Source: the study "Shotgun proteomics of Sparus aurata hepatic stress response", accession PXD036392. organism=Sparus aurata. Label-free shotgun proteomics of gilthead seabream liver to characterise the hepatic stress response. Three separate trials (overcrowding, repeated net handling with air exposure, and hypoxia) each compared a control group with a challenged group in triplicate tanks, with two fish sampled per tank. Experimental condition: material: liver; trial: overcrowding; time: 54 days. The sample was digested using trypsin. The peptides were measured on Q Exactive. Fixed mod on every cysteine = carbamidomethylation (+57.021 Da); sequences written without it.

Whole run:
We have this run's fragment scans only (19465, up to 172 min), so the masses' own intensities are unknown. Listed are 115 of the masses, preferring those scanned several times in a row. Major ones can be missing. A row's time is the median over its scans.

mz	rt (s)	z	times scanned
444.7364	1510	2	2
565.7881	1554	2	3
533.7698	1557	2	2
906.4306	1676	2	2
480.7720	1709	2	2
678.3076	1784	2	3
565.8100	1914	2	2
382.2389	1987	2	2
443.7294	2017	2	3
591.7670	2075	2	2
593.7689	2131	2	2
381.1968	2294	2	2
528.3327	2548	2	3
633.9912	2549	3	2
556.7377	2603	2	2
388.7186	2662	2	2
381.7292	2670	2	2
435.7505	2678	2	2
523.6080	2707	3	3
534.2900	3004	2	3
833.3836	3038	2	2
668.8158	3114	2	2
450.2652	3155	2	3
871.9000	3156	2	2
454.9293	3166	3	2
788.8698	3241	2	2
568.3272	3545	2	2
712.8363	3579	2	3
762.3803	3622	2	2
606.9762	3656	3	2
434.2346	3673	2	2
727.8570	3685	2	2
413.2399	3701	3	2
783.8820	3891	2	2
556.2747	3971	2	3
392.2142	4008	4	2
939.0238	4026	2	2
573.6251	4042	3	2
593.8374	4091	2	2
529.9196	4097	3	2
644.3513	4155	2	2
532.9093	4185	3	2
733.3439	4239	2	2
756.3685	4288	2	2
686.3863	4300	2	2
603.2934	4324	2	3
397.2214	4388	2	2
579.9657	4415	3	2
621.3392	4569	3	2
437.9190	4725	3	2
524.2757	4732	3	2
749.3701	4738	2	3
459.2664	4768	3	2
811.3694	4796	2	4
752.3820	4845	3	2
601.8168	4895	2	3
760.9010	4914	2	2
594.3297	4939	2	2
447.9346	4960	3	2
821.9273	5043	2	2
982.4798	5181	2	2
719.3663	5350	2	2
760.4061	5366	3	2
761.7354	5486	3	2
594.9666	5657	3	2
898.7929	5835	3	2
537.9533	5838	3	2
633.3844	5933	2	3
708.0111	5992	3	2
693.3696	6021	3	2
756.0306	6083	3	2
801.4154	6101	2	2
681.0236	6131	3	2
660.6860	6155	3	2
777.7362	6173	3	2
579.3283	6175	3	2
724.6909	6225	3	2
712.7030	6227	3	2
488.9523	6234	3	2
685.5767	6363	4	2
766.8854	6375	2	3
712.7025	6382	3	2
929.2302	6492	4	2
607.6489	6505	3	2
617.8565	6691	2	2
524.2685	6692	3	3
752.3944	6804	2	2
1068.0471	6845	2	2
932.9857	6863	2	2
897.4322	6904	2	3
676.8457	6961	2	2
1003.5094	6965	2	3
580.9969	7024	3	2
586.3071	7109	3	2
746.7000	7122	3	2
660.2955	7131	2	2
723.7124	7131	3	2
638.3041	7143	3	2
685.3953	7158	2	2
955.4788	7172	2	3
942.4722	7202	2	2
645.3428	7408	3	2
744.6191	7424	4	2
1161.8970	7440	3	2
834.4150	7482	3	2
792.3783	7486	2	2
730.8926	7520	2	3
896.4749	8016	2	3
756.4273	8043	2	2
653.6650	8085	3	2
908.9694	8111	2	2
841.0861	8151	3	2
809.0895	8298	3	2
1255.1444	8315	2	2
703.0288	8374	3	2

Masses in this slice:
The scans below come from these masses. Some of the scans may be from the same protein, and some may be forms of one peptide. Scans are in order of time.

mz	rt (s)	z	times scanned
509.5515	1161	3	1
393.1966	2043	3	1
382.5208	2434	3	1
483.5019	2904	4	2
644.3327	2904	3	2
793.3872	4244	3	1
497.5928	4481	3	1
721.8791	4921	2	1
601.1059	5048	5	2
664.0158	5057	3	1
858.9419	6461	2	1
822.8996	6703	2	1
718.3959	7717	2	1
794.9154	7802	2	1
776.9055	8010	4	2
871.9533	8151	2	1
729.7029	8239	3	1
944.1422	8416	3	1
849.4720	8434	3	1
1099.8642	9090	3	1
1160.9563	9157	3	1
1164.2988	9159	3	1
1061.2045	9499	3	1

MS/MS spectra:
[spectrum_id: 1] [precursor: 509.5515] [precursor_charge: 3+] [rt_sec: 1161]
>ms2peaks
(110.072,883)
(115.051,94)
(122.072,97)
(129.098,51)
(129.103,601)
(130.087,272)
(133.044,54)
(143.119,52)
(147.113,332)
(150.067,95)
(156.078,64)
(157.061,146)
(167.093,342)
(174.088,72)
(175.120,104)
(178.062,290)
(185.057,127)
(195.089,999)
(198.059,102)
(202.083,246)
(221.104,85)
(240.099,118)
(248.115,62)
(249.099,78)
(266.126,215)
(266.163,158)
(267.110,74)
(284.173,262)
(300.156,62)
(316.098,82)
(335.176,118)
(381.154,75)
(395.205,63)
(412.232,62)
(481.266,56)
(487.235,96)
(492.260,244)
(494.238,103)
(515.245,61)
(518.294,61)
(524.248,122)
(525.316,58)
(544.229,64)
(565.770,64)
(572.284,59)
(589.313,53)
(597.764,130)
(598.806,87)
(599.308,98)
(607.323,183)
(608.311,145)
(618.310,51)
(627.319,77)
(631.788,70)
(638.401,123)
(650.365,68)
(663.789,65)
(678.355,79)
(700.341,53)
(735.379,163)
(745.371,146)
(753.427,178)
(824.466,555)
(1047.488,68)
Suggested sequence: SNMM[+15.9949]SSQHSSVGMK
Assignment confidence: 98%
Annotated peaks: 147.113 y1, 335.176 y3, 608.311 y6, 745.371 y7, 1047.488 y10, 524.248 y10²⁺, 597.764 y11²⁺, 202.083 b2, 129.103 y1-H2O, 130.087 y1-NH3, 515.245 y10-H2O²⁺, 565.770 y11-CH4SO²⁺, 185.057 b2-NH3, 316.098 b3-NH3, 174.088 a2, 110.072 Imm-H

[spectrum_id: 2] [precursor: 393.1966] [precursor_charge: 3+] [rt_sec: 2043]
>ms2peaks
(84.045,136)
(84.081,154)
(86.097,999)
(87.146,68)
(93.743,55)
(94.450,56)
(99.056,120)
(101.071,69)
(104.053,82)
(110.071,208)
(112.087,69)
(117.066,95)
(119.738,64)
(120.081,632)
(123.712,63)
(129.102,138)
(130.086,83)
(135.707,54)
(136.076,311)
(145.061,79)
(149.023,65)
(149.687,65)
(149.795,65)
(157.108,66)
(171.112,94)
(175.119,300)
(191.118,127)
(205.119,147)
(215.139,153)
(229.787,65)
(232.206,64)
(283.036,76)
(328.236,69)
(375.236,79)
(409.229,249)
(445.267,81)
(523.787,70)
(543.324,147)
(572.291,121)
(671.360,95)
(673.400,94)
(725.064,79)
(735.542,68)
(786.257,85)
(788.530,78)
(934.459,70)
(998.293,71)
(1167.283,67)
Suggested sequence: GSGSFAVYPHR
Assignment confidence: 99%
Annotated peaks: 175.119 y1, 409.229 y3, 205.119 y3²⁺, 572.291 y4, 671.360 y5, 145.061 b2, 157.108 y1-H2O, 117.066 a2, 110.071 Imm-H, 112.087 Imm-R-NH3, 120.081 Imm-F, 136.076 Imm-Y

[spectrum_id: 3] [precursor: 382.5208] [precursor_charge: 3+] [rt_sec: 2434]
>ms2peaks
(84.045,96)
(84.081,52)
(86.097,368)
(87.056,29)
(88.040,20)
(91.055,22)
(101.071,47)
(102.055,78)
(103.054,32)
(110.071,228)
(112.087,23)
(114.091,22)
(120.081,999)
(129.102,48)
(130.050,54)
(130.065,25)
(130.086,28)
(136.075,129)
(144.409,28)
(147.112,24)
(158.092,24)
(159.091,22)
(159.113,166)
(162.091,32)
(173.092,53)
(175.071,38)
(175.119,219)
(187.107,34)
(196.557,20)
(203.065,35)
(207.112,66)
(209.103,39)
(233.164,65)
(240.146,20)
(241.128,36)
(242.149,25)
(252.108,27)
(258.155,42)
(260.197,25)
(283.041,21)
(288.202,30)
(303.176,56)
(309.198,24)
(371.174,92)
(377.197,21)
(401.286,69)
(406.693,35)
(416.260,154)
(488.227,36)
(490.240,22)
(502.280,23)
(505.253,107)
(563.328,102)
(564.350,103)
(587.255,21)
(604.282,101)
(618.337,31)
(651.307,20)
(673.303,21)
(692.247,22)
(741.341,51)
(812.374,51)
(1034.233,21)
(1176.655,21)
Suggested sequence: FSVAHNWER
Assignment confidence: 99%
Annotated peaks: 175.119 y1, 490.240 y3, 604.282 y4, 741.341 y5, 371.174 y5²⁺, 812.374 y6, 406.693 y6²⁺, 158.092 y1-NH3, 587.255 y4-NH3, 207.112 a2, 159.113 SV-CO internal, 187.107 SV internal, 209.103 AH internal, 252.108 HN internal, 84.045 Imm-E-H2O, 87.056 Imm-N, 102.055 Imm-E, 110.071 Imm-H, 112.087 Imm-R-NH3, 120.081 Imm-F, 159.091 Imm-W

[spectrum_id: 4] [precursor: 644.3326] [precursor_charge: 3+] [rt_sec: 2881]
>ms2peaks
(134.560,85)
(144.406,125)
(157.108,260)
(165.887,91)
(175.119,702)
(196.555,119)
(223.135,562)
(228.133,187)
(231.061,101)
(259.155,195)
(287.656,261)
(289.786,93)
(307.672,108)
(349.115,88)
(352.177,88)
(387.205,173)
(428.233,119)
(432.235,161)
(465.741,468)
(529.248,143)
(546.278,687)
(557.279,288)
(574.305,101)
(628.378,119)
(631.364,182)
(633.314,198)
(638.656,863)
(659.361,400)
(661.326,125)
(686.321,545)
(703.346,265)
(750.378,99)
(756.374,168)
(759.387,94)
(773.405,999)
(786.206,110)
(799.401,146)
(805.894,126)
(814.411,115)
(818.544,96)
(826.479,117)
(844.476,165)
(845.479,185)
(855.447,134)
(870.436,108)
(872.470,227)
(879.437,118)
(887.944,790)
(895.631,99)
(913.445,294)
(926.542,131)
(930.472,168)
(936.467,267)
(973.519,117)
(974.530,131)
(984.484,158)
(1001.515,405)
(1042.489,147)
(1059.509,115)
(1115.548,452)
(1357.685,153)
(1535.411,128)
Suggested sequence: RFQNINVENIEENRR
Assignment confidence: 99%
Annotated peaks: 175.119 y1, 223.135 y3²⁺, 574.305 y4, 287.656 y4²⁺, 703.346 y5, 352.177 y5²⁺, 930.472 y7, 465.741 y7²⁺, 1059.509 y8, 750.378 y12²⁺, 814.411 y13²⁺, 887.944 y14²⁺, 432.235 b3, 546.278 b4, 659.361 b5, 773.405 b6, 387.205 b6²⁺, 872.470 b7, 1001.515 b8, 1115.548 b9, 1357.685 b11, 157.108 y1-H2O, 428.233 y3-NH3, 557.279 y4-NH3, 686.321 y5-NH3, 799.401 y6-NH3, 913.445 y7-NH3, 1042.489 y8-NH3, 805.894 y13-NH3²⁺, 879.437 y14-NH3²⁺, 529.248 b4-NH3, 756.374 b6-NH3, 855.447 b7-NH3, 984.484 b8-NH3, 631.364 a5, 844.476 a7, 973.519 a8, 638.656 p-NH3³⁺, 228.133 NI internal, 974.530 a8 M+1

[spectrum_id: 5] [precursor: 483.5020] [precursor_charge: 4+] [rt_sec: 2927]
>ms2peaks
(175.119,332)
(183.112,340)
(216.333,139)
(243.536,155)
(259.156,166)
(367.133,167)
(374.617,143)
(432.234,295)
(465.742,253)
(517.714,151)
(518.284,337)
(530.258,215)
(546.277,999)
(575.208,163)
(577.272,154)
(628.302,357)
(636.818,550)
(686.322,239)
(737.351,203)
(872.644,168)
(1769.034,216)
The same neutral mass as scan 4, at another charge. The peaks in common include scan 4's b3, b4, y1 and y7²⁺.
Suggested sequence: RFQNINVENIEENRR
Assignment confidence: 90%
Annotated peaks: 175.119 y1, 465.742 y7²⁺, 530.258 y8²⁺, 636.818 y10²⁺, 432.234 b3, 546.277 b4, 686.322 y5-NH3, 628.302 y10-NH3²⁺, 518.284 a4

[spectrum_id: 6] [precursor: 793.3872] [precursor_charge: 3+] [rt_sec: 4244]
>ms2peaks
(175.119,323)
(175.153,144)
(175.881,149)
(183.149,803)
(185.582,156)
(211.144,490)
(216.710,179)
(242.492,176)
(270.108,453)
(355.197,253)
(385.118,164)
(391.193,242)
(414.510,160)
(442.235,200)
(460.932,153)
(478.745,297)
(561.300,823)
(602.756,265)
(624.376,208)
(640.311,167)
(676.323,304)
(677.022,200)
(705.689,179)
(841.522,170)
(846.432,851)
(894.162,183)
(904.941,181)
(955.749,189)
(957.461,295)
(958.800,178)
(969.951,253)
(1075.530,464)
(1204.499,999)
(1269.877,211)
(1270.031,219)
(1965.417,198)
Suggested sequence: GTAPLMGTDKETTTQGLDGLSER
Assignment confidence: 90%
Annotated peaks: 175.119 y1, 391.193 y3, 561.300 y5, 676.323 y6, 846.432 y8, 1075.530 y10, 969.951 y18²⁺, 957.461 y9-NH3, 478.745 y9-H2O²⁺

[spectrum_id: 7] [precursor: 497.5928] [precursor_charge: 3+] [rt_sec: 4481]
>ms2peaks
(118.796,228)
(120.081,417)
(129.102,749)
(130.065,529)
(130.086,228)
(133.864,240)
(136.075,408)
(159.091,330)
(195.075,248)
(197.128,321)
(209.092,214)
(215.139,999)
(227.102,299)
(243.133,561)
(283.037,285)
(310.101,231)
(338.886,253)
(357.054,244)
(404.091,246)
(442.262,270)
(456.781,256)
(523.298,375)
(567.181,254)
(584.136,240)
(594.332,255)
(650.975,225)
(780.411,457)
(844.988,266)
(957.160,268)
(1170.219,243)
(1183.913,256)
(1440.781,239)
Suggested sequence: LEIEPEWAYGRK
Assignment confidence: 90%
Annotated peaks: 523.298 y4, 594.332 y5, 780.411 y6, 243.133 b2, 129.102 y1-H2O, 130.086 y1-NH3, 215.139 a2, 136.075 Imm-Y, 159.091 Imm-W

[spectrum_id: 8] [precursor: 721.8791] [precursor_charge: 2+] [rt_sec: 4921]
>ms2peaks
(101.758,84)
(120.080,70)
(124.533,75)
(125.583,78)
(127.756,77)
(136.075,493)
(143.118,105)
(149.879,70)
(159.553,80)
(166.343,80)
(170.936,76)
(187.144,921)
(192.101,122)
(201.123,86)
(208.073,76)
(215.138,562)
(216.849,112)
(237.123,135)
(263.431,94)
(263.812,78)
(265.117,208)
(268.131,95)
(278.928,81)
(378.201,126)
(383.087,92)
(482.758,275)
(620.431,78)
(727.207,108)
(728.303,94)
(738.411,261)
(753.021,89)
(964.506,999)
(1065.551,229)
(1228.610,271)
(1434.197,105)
Suggested sequence: TLYTPESTVLYR
Assignment confidence: 90%
Annotated peaks: 738.411 y6, 964.506 y8, 482.758 y8²⁺, 1065.551 y9, 1228.610 y10, 215.138 b2, 378.201 b3, 187.144 a2, 201.123 TV internal, 237.123 YT-CO internal, 265.117 YT internal, 136.075 Imm-Y

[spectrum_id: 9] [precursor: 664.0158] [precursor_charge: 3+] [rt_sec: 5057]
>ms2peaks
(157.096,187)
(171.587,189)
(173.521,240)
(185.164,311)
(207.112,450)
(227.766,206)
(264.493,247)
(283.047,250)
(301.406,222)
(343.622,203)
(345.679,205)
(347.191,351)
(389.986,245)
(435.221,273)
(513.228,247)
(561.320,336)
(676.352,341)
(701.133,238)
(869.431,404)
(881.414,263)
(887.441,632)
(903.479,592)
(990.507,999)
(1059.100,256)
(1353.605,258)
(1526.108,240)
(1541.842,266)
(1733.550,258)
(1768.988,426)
Suggested sequence: KLEVSDNTISGGLDTLAEK
Assignment confidence: 90%
Annotated peaks: 347.191 y3, 561.320 y5, 676.352 y6, 903.479 y9, 990.507 y10, 887.441 b8, 869.431 b8-H2O, 435.221 b8-H2O²⁺

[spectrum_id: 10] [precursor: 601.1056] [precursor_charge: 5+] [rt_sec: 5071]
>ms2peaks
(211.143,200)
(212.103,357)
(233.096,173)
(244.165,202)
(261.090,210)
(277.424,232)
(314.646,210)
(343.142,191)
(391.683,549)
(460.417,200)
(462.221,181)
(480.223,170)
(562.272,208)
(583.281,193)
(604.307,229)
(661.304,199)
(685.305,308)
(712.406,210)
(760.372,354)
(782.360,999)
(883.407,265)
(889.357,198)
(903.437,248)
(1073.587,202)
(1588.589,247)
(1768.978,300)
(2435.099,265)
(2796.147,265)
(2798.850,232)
Suggested sequence: ALSDHHVYLEGTLLKPNMVTPGHSCPK
Assignment confidence: 90%
Annotated peaks: 244.165 y2, 314.646 y5²⁺, 685.305 y6, 782.360 y7, 391.683 y7²⁺, 883.407 y8, 661.304 b6, 760.372 b7, 462.221 b8²⁺, 583.281 b10²⁺, 212.103 PN internal, 343.142 PNM internal

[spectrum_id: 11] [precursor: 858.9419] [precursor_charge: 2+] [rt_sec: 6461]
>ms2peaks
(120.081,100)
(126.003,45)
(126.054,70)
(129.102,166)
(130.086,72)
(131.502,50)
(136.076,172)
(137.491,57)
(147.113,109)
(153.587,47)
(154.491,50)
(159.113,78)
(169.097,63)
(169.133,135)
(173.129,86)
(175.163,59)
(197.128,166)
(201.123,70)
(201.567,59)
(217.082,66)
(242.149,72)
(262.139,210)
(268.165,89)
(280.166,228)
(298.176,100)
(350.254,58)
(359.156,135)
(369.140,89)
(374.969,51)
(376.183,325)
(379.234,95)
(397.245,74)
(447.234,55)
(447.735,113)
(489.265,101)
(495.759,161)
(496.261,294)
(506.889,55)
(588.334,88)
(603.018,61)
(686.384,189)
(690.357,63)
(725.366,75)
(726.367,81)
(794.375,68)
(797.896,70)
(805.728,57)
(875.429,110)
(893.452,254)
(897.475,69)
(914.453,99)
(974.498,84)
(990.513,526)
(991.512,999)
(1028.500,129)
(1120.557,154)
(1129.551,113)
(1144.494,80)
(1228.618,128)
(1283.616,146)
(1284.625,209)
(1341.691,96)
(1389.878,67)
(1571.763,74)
Suggested sequence: TEDLRDAINTVINDK
Assignment confidence: 99%
Annotated peaks: 147.113 y1, 262.139 y2, 376.183 y3, 489.265 y4, 588.334 y5, 686.384 y12²⁺, 914.453 b8, 1028.500 b9, 1129.551 b10, 1228.618 b11, 1341.691 b12, 129.102 y1-H2O, 130.086 y1-NH3, 359.156 y3-NH3

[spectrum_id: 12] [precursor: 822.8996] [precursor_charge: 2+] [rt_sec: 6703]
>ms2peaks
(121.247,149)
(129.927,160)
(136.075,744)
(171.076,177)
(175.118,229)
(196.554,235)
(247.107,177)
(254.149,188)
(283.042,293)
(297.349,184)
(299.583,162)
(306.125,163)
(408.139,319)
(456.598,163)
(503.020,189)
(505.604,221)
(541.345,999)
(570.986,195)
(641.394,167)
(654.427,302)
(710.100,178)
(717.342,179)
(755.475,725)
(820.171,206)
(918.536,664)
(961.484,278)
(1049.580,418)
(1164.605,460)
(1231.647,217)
Suggested sequence: STYEDMYTLPVGIR
Assignment confidence: 99%
Annotated peaks: 175.118 y1, 541.345 y5, 654.427 y6, 755.475 y7, 918.536 y8, 1049.580 y9, 1164.605 y10, 171.076 b2-H2O, 254.149 PVG internal, 408.139 YED internal, 136.075 Imm-Y

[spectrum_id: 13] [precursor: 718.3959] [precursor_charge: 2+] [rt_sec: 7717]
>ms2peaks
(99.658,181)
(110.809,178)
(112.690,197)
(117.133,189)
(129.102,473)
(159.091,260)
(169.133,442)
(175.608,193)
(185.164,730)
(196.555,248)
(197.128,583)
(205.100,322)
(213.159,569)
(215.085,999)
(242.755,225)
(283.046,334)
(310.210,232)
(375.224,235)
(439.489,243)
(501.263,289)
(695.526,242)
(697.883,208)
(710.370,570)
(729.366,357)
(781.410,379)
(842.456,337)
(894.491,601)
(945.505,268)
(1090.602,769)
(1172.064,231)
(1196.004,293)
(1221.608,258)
Suggested sequence: MTLPVIAATYLDK
Assignment confidence: 90%
Annotated peaks: 375.224 y3, 710.370 y6, 781.410 y7, 894.491 y8, 1090.602 y10, 129.102 y1-H2O, 215.085 b2-H2O, 205.100 a2, 310.210 LPV internal

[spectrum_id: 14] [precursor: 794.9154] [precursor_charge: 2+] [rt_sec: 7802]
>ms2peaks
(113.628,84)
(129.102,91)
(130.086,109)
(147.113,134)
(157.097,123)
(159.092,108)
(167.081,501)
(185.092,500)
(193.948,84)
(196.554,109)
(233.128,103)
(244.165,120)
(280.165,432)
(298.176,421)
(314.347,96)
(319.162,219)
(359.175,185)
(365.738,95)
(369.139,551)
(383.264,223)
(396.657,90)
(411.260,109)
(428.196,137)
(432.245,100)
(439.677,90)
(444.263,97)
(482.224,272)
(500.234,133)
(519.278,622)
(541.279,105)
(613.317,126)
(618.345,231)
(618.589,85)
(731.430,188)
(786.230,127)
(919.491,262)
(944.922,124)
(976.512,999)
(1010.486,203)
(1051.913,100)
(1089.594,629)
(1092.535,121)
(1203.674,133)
Suggested sequence: SDPSILGGMIVSIGDK
Assignment confidence: 99%
Annotated peaks: 147.113 y1, 319.162 y3, 432.245 y4, 519.278 y5, 618.345 y6, 731.430 y7, 919.491 y9, 976.512 y10, 1089.594 y11, 500.234 b5, 613.317 b6, 129.102 y1-H2O, 130.086 y1-NH3, 369.139 b4-H2O, 482.224 b5-H2O, 157.097 PS-CO internal, 167.081 PS-H2O internal, 185.092 PS internal, 280.165 PSI-H2O internal, 298.176 PSI internal, 359.175 LGGM internal, 411.260 PSIL internal

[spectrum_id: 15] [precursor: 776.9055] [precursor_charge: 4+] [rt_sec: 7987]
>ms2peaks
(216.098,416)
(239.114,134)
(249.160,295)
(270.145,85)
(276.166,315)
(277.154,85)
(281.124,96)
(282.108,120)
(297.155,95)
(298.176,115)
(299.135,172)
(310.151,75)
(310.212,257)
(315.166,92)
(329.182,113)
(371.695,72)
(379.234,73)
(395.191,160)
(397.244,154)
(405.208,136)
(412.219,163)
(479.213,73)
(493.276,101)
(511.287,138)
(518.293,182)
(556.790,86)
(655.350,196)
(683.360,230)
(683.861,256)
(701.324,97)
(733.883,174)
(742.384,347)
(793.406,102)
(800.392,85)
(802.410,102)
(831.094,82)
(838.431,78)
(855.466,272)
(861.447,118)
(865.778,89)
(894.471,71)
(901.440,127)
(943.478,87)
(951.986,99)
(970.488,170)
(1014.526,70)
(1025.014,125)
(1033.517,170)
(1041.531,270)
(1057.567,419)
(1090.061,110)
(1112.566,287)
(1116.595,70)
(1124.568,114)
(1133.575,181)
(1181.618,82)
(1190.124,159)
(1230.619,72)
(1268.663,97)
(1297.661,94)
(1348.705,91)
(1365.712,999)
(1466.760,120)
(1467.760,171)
Suggested sequence: NSPLVSQLSLYDIAHTPGVAADLSHIETR
Assignment confidence: 99%
Annotated peaks: 276.166 y2, 405.208 y3, 518.293 y4, 655.350 y5, 742.384 y6, 371.695 y6²⁺, 855.466 y7, 970.488 y8, 1041.531 y9, 1112.566 y10, 556.790 y10²⁺, 1268.663 y12, 1365.712 y13, 683.360 y13²⁺, 1466.760 y14, 733.883 y14²⁺, 802.410 y15²⁺, 894.471 y17²⁺, 951.986 y18²⁺, 1033.517 y19²⁺, 1090.061 y20²⁺, 1133.575 y21²⁺, 1190.124 y22²⁺, 1297.661 y24²⁺, 299.135 b3, 412.219 b4, 511.287 b5, 793.406 y15-H2O²⁺, 943.478 y18-NH3²⁺, 1025.014 y19-NH3²⁺, 1124.568 y21-H2O²⁺, 281.124 b3-H2O, 282.108 b3-NH3, 395.191 b4-NH3, 493.276 b5-H2O, 861.447 b16-H2O²⁺, 216.098 SQ internal, 239.114 HT internal, 249.160 LY-CO internal, 277.154 LY internal, 297.155 VSQ-H2O internal, 298.176 SPL internal, 310.151 AHT internal, 310.212 PLV internal, 315.166 VSQ internal, 329.182 SQL internal, 397.244 SPLV internal, 479.213 SLYD internal, 683.861 y13²⁺ M+1, 1467.760 y14 M+1

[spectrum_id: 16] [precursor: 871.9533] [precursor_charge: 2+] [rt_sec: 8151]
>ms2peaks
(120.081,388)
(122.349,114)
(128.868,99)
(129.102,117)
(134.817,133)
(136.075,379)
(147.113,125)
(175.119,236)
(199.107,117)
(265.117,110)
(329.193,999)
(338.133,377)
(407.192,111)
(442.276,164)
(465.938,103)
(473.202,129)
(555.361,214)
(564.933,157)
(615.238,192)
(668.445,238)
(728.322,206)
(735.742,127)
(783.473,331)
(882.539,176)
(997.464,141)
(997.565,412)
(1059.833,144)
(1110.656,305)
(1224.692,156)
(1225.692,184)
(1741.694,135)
Suggested sequence: EPEYNLDVDILLPGR
Assignment confidence: 99%
Annotated peaks: 175.119 y1, 329.193 y3, 442.276 y4, 555.361 y5, 668.445 y6, 783.473 y7, 882.539 y8, 997.565 y9, 1110.656 y10, 1224.692 y11, 338.133 b3-H2O, 615.238 b5-H2O, 728.322 b6-H2O, 199.107 a2, 136.075 Imm-Y, 1225.692 y11 M+1

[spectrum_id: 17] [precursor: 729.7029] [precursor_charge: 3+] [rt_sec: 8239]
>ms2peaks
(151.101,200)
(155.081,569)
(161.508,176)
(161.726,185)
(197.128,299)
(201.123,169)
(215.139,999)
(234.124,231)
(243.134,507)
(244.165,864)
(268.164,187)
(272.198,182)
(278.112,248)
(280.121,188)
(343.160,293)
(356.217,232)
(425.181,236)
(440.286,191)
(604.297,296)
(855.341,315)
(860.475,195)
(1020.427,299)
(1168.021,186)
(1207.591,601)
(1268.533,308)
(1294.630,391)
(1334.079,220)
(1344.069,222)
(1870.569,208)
Suggested sequence: EILYNFISPEMSHWPVPK
Assignment confidence: 90%
Annotated peaks: 244.165 y2, 440.286 y4, 1207.591 y10, 604.297 y10²⁺, 1294.630 y11, 243.134 b2, 356.217 b3, 215.139 a2, 197.128 PV internal, 201.123 IS internal, 278.112 YN internal, 425.181 YNF internal

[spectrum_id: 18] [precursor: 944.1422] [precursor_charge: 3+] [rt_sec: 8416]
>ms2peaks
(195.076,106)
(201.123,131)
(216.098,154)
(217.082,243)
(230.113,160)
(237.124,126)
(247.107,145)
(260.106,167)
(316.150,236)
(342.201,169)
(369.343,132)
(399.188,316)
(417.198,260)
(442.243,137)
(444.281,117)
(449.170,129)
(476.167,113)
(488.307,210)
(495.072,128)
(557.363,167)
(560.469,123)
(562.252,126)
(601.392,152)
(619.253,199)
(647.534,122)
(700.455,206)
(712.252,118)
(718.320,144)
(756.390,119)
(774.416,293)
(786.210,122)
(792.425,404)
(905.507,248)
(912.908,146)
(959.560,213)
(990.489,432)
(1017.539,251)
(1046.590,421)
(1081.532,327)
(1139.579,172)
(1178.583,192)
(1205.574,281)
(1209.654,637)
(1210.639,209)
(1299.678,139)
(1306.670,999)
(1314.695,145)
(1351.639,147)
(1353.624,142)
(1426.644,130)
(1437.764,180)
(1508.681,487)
Suggested sequence: VRLEEFTDSQSTDIYSMQVLEVIK
Assignment confidence: 90%
Annotated peaks: 488.307 y4, 601.392 y5, 700.455 y6, 959.560 y8, 1046.590 y9, 1209.654 y10, 1437.764 y12, 774.416 b6, 990.489 b8, 1205.574 b10, 1508.681 b13, 342.201 VLE internal, 417.198 STDI internal

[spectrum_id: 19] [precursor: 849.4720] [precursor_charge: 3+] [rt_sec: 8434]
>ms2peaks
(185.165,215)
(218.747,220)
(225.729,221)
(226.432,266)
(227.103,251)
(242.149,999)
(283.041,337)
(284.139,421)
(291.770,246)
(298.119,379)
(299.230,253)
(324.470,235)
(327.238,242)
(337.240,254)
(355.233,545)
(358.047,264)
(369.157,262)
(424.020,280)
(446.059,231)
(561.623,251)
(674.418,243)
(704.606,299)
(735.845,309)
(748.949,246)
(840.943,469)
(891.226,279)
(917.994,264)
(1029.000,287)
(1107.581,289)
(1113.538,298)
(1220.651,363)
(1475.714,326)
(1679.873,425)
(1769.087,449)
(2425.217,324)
Suggested sequence: AGIILVSVNPAYQLQEAEYALRK
Assignment confidence: 60%
Could also be: anything else (40%)
Annotated peaks: 1107.581 y9, 1220.651 y10, 1679.873 y14, 242.149 b3, 355.233 b4, 327.238 a4

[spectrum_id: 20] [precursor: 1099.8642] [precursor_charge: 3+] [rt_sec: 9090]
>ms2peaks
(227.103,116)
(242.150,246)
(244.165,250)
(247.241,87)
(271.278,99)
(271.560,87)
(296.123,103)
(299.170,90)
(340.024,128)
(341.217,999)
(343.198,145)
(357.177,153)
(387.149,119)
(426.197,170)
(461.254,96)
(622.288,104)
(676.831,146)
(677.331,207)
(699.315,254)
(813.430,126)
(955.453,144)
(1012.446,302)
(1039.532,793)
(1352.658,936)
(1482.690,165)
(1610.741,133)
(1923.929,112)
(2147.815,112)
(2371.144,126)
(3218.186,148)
Suggested sequence: DLQSLETWMLQTLQEEPSEPETELEPPK
Assignment confidence: 90%
Annotated peaks: 244.165 y2, 341.217 y3, 813.430 y7, 1039.532 y9, 1352.658 y12, 676.831 y12²⁺, 1610.741 y14, 357.177 b3, 426.197 b4-H2O, 955.453 b8-H2O, 227.103 EP internal, 242.150 LQ internal, 343.198 LQT internal, 387.149 QEE internal, 699.315 PETELE internal, 677.331 y12²⁺ M+1

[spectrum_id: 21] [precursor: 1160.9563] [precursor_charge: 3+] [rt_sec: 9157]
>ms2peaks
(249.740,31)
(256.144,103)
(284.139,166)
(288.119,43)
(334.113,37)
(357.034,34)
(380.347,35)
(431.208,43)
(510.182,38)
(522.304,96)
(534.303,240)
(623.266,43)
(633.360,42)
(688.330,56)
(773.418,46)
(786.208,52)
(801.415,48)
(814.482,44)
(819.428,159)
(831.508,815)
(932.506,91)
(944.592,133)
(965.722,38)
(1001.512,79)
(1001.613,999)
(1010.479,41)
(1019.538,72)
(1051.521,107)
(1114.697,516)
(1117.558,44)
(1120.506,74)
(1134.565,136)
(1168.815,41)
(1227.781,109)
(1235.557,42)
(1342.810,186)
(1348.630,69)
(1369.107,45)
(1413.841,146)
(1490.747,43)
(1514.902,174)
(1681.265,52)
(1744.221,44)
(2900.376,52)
Suggested sequence: EGKYDLLLSDPIYSGSDLTADILGLPLVFSLR
Assignment confidence: 90%
Annotated peaks: 522.304 y4, 831.508 y7, 944.592 y8, 1001.613 y9, 1114.697 y10, 1227.781 y11, 1342.810 y12, 1413.841 y13, 1514.902 y14, 819.428 b7, 932.506 b8, 1019.538 b9, 1134.565 b10, 688.330 b6-H2O, 801.415 b7-H2O, 1490.747 b13-NH3, 288.119 TAD internal

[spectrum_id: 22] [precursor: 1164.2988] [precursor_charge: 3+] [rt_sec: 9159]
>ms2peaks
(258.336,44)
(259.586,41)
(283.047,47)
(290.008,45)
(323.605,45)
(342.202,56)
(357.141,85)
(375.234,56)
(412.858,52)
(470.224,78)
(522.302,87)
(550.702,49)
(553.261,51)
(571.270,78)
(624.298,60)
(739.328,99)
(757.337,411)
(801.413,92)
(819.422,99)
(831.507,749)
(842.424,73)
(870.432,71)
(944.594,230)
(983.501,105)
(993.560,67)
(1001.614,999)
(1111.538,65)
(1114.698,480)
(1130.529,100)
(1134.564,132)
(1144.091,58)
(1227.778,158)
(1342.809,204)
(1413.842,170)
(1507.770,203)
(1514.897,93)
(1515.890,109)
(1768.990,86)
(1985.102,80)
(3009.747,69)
Suggested sequence: EGKYDLLLSDPIYPGSDLTADILGLPLVFSLR
Assignment confidence: 90%
Annotated peaks: 375.234 y3, 522.302 y4, 831.507 y7, 944.594 y8, 1001.614 y9, 1114.698 y10, 1227.778 y11, 1342.809 y12, 1413.842 y13, 1514.897 y14, 819.422 b7, 1134.564 b10, 1507.770 b13, 801.413 b7-H2O, 342.202 DLL internal, 357.141 PGSD internal, 470.224 PGSDL internal, 571.270 PGSDLT internal, 1515.890 y14 M+1

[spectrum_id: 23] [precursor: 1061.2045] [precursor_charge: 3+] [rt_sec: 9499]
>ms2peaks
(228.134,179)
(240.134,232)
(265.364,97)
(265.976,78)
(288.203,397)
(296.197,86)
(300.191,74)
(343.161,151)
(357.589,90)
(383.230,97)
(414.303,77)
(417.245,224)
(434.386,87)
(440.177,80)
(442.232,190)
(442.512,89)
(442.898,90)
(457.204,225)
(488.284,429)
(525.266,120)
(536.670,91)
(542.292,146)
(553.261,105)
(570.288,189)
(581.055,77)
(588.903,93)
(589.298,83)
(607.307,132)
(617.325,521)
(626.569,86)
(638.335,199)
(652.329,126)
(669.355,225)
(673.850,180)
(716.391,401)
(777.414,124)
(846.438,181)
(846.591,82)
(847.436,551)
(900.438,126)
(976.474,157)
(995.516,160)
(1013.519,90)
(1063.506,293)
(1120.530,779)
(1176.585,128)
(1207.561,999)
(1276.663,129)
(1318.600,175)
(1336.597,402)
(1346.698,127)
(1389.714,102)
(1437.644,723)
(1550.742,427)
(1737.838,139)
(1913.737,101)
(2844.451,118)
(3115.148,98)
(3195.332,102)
Suggested sequence: NINDLVGSSIYVAVSVLTESGSEMVEAELR
Assignment confidence: 98%
Annotated peaks: 288.203 y2, 417.245 y3, 488.284 y4, 617.325 y5, 716.391 y6, 847.436 y7, 976.474 y8, 1063.506 y9, 1120.530 y10, 1207.561 y11, 1336.597 y12, 1437.644 y13, 1550.742 y14, 228.134 b2, 457.204 b4, 570.288 b5, 669.355 b6, 900.438 b9, 1013.519 b10, 1176.585 b11, 1346.698 b13, 1318.600 y12-H2O, 440.177 b4-NH3, 553.261 b5-NH3, 652.329 b6-NH3, 995.516 b10-H2O, 542.292 a5, 300.191 SVL internal, 343.161 IND internal, 442.232 NDLV internal

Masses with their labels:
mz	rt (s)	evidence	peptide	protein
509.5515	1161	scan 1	SNMM[+15.9949]SSQHSSVGMK	VAPB
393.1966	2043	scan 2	GSGSFAVYPHR	Complement C3-like (A0A671YQN5)
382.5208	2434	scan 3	FSVAHNWER	a variant or close relative of UDP-glucuronosyltransferase (A0A671U3P6)
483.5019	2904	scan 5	RFQNINVENIEENRR	aldob
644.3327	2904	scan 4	RFQNINVENIEENRR	aldob
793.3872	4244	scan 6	GTAPLMGTDKETTTQGLDGLSER	aldob
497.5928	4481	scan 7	LEIEPEWAYGRK	FKBP3
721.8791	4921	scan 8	TLYTPESTVLYR	Complement C3-like (A0A671YQN5)
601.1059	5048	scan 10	ALSDHHVYLEGTLLKPNMVTPGHSCPK	aldob
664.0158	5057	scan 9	KLEVSDNTISGGLDTLAEK	Acidic leucine-rich nuclear phosphoprotein 32 family member (A0A671V0R0)
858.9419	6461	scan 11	TEDLRDAINTVINDK	a variant or close relative of UDP-glucuronosyltransferase (A0A671U3P6)
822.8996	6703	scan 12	STYEDMYTLPVGIR	GUSB
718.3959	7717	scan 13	MTLPVIAATYLDK	a variant or close relative of Complement C3-like (A0A671YQN5)
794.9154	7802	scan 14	SDPSILGGMIVSIGDK	ATP5O
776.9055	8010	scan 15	NSPLVSQLSLYDIAHTPGVAADLSHIETR	MDH2
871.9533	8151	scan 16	EPEYNLDVDILLPGR	Complement C3-like (A0A671YQN5)
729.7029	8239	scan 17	EILYNFISPEMSHWPVPK	a variant or close relative of Complement C3-like (A0A671YQN5)
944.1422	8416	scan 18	VRLEEFTDSQSTDIYSMQVLEVIK	Complement C3-like (A0A671YQN5)
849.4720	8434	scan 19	AGIILVSVNPAYQLQEAEYALRK (uncertain)	ACSF2, if the peptide is right
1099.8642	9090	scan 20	DLQSLETWMLQTLQEEPSEPETELEPPK	TXNDC5
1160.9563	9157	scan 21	EGKYDLLLSDPIYSGSDLTADILGLPLVFSLR	a variant or close relative of UDP-glucuronosyltransferase (A0A671U3P6)
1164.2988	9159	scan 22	EGKYDLLLSDPIYPGSDLTADILGLPLVFSLR	a variant or close relative of UDP-glucuronosyltransferase (A0A671U3P6)
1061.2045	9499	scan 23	NINDLVGSSIYVAVSVLTESGSEMVEAELR	a variant or close relative of Complement C3-like (A0A671YQN5)

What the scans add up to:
- Scans 2, 8, 13, 16, 17, 18 and 23: 7 peptides of Complement C3-like (LOC115582874, A0A671YQN5) or of its close relatives.
- Scans 3, 11, 21 and 22: 4 peptides of UDP-glucuronosyltransferase (LOC115582280, A0A671U3P6) or of its close relatives.
- Scans 4, 5, 6 and 10: 3 peptides of Fructose-bisphosphate aldolase B (aldob, P53447). These scans cover residues 43-57, 112-134 and 216-242 of its 364 residues.